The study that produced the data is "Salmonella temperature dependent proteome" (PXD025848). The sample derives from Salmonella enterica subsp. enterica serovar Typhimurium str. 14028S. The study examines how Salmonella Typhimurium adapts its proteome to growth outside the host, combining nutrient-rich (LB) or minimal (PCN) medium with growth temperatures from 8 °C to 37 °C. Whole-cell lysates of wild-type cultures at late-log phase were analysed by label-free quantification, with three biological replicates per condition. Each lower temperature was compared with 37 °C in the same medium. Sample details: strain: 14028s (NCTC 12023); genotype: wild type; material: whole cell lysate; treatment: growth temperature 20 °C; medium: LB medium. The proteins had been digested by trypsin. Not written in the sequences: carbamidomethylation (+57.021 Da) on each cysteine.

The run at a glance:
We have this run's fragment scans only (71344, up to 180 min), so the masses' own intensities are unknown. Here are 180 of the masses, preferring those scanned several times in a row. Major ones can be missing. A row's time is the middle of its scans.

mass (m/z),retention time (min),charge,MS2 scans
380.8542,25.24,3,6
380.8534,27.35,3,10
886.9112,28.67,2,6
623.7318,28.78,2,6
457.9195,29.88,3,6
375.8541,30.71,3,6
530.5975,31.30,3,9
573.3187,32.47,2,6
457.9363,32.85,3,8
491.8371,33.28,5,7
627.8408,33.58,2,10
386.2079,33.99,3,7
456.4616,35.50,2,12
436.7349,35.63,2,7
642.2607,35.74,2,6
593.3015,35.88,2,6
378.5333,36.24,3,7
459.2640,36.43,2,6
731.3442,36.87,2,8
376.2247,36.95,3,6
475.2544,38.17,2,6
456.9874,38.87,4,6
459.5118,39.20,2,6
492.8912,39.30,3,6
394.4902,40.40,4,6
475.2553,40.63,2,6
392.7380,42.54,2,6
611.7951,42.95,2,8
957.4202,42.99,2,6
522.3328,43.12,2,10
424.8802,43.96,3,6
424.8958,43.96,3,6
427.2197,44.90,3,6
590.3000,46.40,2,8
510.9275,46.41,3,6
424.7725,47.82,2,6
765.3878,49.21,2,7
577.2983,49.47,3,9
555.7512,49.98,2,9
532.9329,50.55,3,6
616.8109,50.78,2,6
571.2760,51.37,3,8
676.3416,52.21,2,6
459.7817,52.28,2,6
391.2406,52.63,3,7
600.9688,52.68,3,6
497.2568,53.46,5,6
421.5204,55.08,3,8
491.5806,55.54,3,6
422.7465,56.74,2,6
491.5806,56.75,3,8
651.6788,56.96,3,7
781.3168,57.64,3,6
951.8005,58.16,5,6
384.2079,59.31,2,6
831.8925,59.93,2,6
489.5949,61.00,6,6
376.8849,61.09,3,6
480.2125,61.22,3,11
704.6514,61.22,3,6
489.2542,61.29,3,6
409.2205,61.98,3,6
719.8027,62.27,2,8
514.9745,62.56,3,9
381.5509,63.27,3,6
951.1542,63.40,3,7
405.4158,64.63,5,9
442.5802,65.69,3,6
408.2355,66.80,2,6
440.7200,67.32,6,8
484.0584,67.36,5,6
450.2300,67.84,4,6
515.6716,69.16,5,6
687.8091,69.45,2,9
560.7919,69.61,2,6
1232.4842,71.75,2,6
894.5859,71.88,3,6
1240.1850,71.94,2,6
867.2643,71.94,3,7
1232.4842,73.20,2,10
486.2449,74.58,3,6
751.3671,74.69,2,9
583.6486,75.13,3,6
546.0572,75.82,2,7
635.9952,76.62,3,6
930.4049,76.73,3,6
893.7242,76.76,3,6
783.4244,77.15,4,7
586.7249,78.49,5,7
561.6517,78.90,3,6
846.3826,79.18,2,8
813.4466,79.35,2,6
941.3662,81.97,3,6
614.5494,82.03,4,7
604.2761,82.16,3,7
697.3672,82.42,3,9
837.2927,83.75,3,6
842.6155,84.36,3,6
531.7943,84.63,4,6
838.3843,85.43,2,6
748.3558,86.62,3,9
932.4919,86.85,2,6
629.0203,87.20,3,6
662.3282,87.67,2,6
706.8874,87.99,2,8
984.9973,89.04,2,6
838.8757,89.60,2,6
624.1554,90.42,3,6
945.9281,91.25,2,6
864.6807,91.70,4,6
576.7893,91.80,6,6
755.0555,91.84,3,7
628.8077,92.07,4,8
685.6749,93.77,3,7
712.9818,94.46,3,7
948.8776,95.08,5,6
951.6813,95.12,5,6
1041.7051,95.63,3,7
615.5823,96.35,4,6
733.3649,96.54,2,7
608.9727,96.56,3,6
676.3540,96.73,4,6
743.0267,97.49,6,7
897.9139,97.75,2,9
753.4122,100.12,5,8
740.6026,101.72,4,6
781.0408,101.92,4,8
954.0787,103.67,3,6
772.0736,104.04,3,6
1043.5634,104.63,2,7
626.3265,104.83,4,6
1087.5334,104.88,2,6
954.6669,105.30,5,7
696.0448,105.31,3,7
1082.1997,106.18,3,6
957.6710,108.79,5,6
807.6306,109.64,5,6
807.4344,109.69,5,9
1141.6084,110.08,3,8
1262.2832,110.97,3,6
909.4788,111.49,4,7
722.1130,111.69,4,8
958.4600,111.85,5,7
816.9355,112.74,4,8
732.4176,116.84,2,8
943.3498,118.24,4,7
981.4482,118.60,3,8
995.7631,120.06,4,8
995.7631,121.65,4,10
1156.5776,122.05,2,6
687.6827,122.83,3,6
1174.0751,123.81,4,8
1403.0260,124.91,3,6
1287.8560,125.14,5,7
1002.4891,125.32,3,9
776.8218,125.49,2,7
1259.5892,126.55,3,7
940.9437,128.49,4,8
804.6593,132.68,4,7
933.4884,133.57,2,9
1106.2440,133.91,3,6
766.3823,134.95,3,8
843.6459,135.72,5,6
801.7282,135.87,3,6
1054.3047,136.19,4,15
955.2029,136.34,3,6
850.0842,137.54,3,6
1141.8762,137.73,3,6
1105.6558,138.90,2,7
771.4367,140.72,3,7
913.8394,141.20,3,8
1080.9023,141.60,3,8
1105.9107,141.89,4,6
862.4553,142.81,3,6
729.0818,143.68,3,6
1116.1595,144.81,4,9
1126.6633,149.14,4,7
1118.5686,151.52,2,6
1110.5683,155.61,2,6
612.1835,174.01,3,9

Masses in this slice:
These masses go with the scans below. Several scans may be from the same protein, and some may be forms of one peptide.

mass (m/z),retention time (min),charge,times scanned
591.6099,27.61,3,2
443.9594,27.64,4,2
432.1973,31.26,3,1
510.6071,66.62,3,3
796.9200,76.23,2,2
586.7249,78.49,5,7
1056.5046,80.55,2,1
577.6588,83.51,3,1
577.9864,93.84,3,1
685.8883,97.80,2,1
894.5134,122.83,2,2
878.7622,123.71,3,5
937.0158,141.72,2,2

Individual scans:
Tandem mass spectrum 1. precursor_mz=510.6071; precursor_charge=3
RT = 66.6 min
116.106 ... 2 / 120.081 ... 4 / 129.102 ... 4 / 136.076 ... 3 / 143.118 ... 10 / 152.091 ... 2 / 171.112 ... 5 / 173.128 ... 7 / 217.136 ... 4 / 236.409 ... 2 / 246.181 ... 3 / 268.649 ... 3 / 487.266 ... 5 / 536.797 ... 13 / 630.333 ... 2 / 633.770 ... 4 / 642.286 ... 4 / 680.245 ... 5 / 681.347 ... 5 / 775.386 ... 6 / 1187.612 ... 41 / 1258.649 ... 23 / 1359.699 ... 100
Annotated peaks:
y(9)²⁺ 487.266
y(10)²⁺ 536.797
y(11) 1187.612
y(12) 1258.649
y(13) 1359.699
b(2) 171.112
a(2) 143.118
Leading candidate: AVTADVEATLGNRGR
Probability correct: 90%
From: Phosphoglucosamine mutase (glmM, Q7CPP9)

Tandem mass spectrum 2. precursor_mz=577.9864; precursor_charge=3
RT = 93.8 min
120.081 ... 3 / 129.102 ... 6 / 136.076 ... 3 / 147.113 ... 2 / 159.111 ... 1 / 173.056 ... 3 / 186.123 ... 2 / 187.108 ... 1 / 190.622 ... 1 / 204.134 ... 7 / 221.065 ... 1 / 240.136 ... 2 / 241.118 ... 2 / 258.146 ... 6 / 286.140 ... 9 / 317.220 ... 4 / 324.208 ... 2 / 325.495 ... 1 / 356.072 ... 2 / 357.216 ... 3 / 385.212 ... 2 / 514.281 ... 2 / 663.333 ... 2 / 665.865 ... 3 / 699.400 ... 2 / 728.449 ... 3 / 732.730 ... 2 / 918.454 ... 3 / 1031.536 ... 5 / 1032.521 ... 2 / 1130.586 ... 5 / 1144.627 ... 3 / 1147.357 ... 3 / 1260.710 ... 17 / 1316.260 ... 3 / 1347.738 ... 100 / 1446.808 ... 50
Annotated peaks:
y(1) 147.113
y(2) 204.134
y(3) 317.220
y(3)²⁺ 159.111
y(13) 1260.710
y(14) 1347.738
y(15) 1446.808
b(2) 173.056
b(3) 286.140
b(4) 385.212
y(1)-H2O 129.102
y(2)-H2O 186.123
y(2)-NH3 187.108
y(14)-NH3²⁺ 665.865
a(3) 258.146
a(4) 357.216
imm. Y 136.076
Leading candidate: N[Deamidated]GLVSSVRGPGGGYLLGK
Probability correct: 85%
From: HTH-type transcriptional regulator IscR (iscR, Q7CQ10)

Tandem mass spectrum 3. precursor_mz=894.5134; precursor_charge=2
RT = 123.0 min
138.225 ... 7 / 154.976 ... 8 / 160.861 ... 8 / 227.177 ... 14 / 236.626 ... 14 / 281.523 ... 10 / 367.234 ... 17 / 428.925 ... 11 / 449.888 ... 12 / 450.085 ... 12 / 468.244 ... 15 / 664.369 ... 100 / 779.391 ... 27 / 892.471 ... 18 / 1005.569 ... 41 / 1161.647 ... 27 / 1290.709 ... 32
Annotated peaks:
y(4) 468.244
y(6) 664.369
y(7) 779.391
y(8) 892.471
y(9) 1005.569
y(11) 1161.647
y(12) 1290.709
b(2) 227.177
b(4)-H2O 367.234
Leading candidate: LLASLEGVLLDPVYTGK
Probability correct: 99%
From: D-cysteine desulfhydrase (dcyD, Q8ZNT7)

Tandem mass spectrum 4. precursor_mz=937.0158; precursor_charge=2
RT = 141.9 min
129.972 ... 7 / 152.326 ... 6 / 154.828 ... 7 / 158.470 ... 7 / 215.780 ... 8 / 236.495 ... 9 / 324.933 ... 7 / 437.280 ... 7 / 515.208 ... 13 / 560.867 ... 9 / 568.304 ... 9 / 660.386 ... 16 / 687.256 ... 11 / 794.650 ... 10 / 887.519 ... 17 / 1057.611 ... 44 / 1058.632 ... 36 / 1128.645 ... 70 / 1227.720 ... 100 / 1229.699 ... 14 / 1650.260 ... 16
Annotated peaks:
y(6) 660.386
y(8) 887.519
y(10) 1057.611
y(11) 1128.645
y(12) 1227.720
b(6)-H2O 515.208
Leading candidate: TTTGDGIVAGLQVLAAMVR
Probability correct: 90%
From: Phosphoglucosamine mutase (glmM, Q7CPP9)

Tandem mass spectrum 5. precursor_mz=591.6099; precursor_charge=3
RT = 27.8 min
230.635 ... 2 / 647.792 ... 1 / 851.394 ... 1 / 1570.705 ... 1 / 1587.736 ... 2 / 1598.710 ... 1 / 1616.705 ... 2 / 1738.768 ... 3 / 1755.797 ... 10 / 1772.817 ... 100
Annotated peaks:
y(3)²⁺ 230.635
y(12)²⁺ 647.792
y(14) 1587.736
b(9) 851.394
b(15) 1598.710
y(14)-NH3 1570.705
precursor 1772.817
Leading candidate: ANHRGGSGNFAEDRER
Probability correct: 90%
From: Cytoplasmic protein (ymdF, A0A0F6AZU2)

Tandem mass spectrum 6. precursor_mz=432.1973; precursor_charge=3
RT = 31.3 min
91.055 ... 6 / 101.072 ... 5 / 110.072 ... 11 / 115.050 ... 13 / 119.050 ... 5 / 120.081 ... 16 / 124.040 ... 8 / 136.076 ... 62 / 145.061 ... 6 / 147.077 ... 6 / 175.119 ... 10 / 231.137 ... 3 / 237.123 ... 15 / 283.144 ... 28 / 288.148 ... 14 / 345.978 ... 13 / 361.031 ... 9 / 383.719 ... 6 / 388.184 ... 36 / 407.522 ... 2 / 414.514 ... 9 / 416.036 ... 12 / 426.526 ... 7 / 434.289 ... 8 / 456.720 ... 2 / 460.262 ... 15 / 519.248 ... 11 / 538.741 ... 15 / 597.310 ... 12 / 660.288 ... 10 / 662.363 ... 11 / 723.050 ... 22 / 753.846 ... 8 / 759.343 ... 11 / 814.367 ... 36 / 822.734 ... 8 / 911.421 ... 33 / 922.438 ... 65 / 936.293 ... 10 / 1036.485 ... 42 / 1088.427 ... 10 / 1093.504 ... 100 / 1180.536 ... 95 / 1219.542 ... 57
Annotated peaks:
y(1) 175.119
y(3) 460.262
y(4)²⁺ 288.148
y(6)²⁺ 388.184
y(7) 922.438
y(8) 1036.485
y(9) 1093.504
y(10) 1180.536
b(2) 115.050
y(9)-NH3²⁺ 538.741
y(11)-H2O 1219.542
precursor-NH3³⁺ 426.526
internal GS 145.061
imm. F 120.081
Leading candidate: GGSGNFAEDRER
Probability correct: 99%
From: Cytoplasmic protein (ymdF, A0A0F6AZU2)

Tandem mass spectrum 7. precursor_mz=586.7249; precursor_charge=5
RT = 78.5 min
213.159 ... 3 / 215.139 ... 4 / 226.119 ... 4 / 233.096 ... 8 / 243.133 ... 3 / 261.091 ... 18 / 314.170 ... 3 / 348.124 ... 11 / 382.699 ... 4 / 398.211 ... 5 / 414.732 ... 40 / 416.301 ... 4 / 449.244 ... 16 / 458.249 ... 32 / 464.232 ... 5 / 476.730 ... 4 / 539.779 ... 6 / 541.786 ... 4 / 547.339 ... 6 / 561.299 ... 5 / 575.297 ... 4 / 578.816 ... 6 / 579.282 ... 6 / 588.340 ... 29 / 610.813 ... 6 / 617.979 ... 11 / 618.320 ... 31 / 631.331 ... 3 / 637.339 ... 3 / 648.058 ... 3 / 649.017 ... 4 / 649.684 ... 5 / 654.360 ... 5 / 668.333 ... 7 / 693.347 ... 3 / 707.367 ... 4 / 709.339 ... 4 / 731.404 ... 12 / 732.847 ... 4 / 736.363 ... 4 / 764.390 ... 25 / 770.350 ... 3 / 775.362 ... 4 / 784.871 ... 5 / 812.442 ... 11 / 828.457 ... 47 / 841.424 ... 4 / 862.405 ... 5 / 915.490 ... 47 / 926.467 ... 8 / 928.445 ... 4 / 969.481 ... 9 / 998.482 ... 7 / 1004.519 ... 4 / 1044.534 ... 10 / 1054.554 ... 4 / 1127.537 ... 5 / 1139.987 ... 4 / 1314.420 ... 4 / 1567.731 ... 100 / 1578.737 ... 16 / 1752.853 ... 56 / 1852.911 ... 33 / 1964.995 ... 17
Annotated peaks: no assignments
Leading candidate: unassigned
Seems to contain ions of: AKKPDNWEIVGKPQSQEAYGCMLRK (5+), giving y(3) 416.301, y(4) 547.339, b(6) 654.360, y(5) 707.367, y(6) 764.390, b(8) 969.481, y(9) 1127.537, y(13) 1567.731, y(15) 1752.853, y(17) 1964.995

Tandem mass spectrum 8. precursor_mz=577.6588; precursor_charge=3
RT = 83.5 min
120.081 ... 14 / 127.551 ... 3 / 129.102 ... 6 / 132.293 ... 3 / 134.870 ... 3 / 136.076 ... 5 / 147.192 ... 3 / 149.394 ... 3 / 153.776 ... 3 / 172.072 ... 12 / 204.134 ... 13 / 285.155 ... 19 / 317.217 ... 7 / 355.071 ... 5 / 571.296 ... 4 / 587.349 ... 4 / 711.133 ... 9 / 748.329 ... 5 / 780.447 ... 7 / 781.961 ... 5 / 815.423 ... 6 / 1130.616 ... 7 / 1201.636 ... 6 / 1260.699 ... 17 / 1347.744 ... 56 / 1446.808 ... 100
Against scan 2, the neutral mass is about 0.98 Da lighter. The peaks in common include scan 2's y(2), y(3), y(13), y(14) and y(15). Moved by the same mass: scan 2's b(2) to 172.072, b(3) to 285.155.
Annotated peaks:
y(2) 204.134
y(3) 317.217
y(12)²⁺ 587.349
y(13) 1260.699
y(14) 1347.744
y(15) 1446.808
y(16)²⁺ 780.447
b(2) 172.072
b(3) 285.155
y(1)-H2O 129.102
imm. Y 136.076
Leading candidate: NGLVSSVRGPGGGYLLGK
Probability correct: 90%
From: HTH-type transcriptional regulator IscR (iscR, Q7CQ10)

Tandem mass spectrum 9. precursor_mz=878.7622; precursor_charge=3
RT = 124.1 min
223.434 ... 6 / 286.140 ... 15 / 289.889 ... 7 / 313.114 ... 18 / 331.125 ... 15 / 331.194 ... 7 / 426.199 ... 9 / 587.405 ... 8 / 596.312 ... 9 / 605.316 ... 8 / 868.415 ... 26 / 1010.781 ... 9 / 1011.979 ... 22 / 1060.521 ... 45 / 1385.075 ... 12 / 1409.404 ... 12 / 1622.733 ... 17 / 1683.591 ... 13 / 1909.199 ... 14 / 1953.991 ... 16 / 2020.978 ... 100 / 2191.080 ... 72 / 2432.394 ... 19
Annotated peaks:
y(15) 1622.733
y(16)²⁺ 868.415
y(19) 2020.978
y(20)²⁺ 1060.521
y(21) 2191.080
b(4) 331.125
b(4)-H2O 313.114
b(5)-H2O 426.199
b(7)-H2O 596.312
internal VGE 286.140
Leading candidate: DAGSIAVGEVISAVDESVDATRCQGK
Probability correct: 60%
From: HTH-type transcriptional regulator IscR (iscR, Q7CQ10), if the peptide is right

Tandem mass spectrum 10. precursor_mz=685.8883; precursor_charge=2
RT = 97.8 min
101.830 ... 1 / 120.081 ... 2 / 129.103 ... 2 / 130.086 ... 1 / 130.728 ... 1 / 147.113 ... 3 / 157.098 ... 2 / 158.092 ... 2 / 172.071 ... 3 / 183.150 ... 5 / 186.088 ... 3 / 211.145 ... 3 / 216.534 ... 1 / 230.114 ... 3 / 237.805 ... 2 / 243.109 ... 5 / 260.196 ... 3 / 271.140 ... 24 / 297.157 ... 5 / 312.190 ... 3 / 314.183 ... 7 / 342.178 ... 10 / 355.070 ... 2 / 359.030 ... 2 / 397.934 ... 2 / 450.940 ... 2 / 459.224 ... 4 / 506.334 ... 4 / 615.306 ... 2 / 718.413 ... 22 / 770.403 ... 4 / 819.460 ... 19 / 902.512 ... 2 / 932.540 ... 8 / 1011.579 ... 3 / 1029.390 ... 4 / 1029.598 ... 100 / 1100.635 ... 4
Annotated peaks:
y(1) 147.113
y(2) 260.196
y(4) 506.334
y(6) 718.413
y(7) 819.460
y(8) 932.540
y(9) 1029.598
y(10) 1100.635
b(2) 157.098
b(3) 271.140
b(4) 342.178
y(1)-NH3 130.086
y(9)-H2O 1011.579
a(2) 129.103
a(4) 314.183
internal NA-CO 158.092
internal GN 172.071
internal PI-CO 183.150
internal NA 186.088
internal PI 211.145
internal GNA 243.109
internal PIT 312.190
internal PDFV 459.224
imm. F 120.081
Leading candidate: VGNAPITPDFVLK
Probability correct: 99%
From: Phosphoglucosamine mutase (glmM, Q7CPP9)

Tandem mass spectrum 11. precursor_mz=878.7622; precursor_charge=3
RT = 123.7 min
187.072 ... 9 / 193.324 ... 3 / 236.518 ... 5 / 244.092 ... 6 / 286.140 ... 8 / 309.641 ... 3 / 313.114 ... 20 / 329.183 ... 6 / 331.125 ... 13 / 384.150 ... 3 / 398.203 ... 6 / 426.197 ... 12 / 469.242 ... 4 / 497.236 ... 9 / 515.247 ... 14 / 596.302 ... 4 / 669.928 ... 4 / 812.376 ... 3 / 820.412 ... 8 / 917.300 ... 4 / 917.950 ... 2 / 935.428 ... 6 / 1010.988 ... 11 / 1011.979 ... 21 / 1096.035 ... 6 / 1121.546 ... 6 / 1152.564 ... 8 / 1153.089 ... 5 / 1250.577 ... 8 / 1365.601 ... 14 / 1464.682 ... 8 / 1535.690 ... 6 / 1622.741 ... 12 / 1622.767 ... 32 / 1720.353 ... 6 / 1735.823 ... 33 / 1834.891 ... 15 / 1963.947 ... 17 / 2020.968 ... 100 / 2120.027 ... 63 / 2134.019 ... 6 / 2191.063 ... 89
Annotated peaks:
y(7) 820.412
y(8) 935.428
y(10) 1121.546
y(11) 1250.577
y(12) 1365.601
y(13) 1464.682
y(14) 1535.690
y(15) 1622.741
y(16) 1735.823
y(17) 1834.891
y(17)²⁺ 917.950
y(18) 1963.947
y(19) 2020.968
y(19)²⁺ 1010.988
y(20) 2120.027
y(21) 2191.063
y(21)²⁺ 1096.035
y(22)²⁺ 1152.564
b(2) 187.072
b(3) 244.092
b(4) 331.125
b(6) 515.247
b(4)-H2O 313.114
b(5)-H2O 426.197
b(6)-H2O 497.236
b(7)-H2O 596.302
internal VGE 286.140
internal AGSI 329.183
Leading candidate: DAGSIAVGEVISAVDESVDATRCQGK
Probability correct: 99%
From: HTH-type transcriptional regulator IscR (iscR, Q7CQ10)

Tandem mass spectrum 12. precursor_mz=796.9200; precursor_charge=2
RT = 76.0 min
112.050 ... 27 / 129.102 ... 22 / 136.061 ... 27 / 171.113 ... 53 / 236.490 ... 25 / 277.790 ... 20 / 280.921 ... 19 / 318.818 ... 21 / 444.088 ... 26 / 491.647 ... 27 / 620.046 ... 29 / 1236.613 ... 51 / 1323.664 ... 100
Annotated peaks:
y(12) 1236.613
y(13) 1323.664
b(2) 171.113
y(1)-H2O 129.102
Leading candidate: VAVSGSGNVAQYAIEK
Probability correct: 60%
From: NADP-specific glutamate dehydrogenase (gdhA, P15111), if the peptide is right

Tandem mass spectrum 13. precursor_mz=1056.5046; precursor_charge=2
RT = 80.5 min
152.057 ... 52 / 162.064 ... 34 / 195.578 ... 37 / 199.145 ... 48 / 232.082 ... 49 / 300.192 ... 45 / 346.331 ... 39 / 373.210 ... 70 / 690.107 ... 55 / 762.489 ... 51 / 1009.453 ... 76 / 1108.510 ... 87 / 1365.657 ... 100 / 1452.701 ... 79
Annotated peaks:
y(3) 373.210
y(9) 1009.453
y(10) 1108.510
y(13) 1365.657
y(14) 1452.701
b(2) 199.145
b(3) 300.192
Leading candidate: VVTASDSSGTVVDESGFTPEK
Probability correct: 90%
From: NADP-specific glutamate dehydrogenase (gdhA, P15111)

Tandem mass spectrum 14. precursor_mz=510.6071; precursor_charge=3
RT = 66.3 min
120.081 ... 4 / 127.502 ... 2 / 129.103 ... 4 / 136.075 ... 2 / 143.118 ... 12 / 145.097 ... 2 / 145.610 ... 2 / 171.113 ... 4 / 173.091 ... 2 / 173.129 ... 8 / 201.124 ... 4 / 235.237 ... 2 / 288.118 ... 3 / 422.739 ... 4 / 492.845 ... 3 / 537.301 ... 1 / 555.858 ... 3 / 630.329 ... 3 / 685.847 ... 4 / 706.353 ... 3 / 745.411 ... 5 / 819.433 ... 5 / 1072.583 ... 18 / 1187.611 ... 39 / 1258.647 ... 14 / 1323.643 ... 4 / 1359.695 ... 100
Same precursor as scan 1 and at about the same time. The peaks in common include scan 1's b(2), y(11), y(12) and y(13).
Annotated peaks:
y(8)²⁺ 422.739
y(10) 1072.583
y(11) 1187.611
y(12) 1258.647
y(13) 1359.695
b(2) 171.113
a(2) 143.118
internal TA-CO 145.097
internal TA 173.091
internal VT-CO 173.129
internal VT 201.124
internal TAD 288.118
Leading candidate: AVTADVEATLGNRGR
Probability correct: 90%
From: Phosphoglucosamine mutase (glmM, Q7CPP9)

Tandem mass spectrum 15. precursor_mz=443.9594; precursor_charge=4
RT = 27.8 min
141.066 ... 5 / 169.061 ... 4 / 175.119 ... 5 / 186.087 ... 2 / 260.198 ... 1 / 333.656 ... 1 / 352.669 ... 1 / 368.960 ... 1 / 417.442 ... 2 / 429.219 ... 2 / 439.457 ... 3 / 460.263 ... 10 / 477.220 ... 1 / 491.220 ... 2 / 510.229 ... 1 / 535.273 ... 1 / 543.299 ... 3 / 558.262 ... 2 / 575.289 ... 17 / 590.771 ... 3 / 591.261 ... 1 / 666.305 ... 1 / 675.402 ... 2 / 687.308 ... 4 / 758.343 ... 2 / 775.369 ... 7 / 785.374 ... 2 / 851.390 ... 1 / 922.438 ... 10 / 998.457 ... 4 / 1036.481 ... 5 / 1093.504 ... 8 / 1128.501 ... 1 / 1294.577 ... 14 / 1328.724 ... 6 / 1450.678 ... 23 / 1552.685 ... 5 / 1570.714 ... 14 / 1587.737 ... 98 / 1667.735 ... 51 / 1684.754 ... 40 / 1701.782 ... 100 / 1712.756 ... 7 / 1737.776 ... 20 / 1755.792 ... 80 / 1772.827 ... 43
Against scan 6, the neutral mass is about 478.24 Da heavier. The peaks in common include scan 6's y(1), y(3), y(7), y(8) and y(9).
Annotated peaks:
y(1) 175.119
y(3) 460.263
y(4) 575.289
y(5)²⁺ 352.669
y(6) 775.369
y(7) 922.438
y(8) 1036.481
y(9) 1093.504
y(10)²⁺ 590.771
y(12) 1294.577
y(13) 1450.678
y(14) 1587.737
y(15) 1701.782
b(2) 186.087
b(9) 851.390
b(10) 998.457
y(4)-NH3 558.262
y(5)-NH3 687.308
y(6)-NH3 758.343
y(8)-NH3²⁺ 510.229
y(14)-NH3 1570.714
y(14)-H2O²⁺ 785.374
y(15)-NH3 1684.754
b(2)-NH3 169.061
b(10)-NH3²⁺ 491.220
b(12)-NH3²⁺ 591.261
precursor-H2O⁴⁺ 439.457
precursor 1772.827
Leading candidate: ANHRGGSGNFAEDRER
Probability correct: 99%
From: Cytoplasmic protein (ymdF, A0A0F6AZU2)

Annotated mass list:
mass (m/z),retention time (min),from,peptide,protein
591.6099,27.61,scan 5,ANHRGGSGNFAEDRER,ymdF
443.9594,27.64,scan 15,ANHRGGSGNFAEDRER,ymdF
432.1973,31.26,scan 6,GGSGNFAEDRER,ymdF
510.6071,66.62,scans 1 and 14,AVTADVEATLGNRGR,glmM
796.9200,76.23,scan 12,VAVSGSGNVAQYAIEK (uncertain),"gdhA, if the peptide is right"
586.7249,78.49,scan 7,unknown,-
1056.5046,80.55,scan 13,VVTASDSSGTVVDESGFTPEK,gdhA
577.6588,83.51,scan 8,NGLVSSVRGPGGGYLLGK,iscR
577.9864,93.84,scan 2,N[Deamidated]GLVSSVRGPGGGYLLGK,iscR
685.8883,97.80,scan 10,VGNAPITPDFVLK,glmM
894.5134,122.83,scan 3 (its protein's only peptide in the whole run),LLASLEGVLLDPVYTGK,dcyD (rests on one peptide)
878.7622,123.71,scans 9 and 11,DAGSIAVGEVISAVDESVDATRCQGK,iscR
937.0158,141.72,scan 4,TTTGDGIVAGLQVLAAMVR,glmM

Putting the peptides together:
- Scans 1, 4, 10 and 14: 3 peptides of Phosphoglucosamine mutase (glmM, Q7CPP9). These scans cover residues 16-28, 336-354 and 393-407 of its 445 residues.
- Scans 2, 8 and 11: 2 peptides of HTH-type transcriptional regulator IscR (iscR, Q7CQ10). These scans cover residues 52-95 of its 164 residues. Scan 9 may belong here too.
- Scans 5, 6 and 15: 2 peptides of Cytoplasmic protein (ymdF, A0A0F6AZU2). These scans cover residues 2-17 of its 55 residues.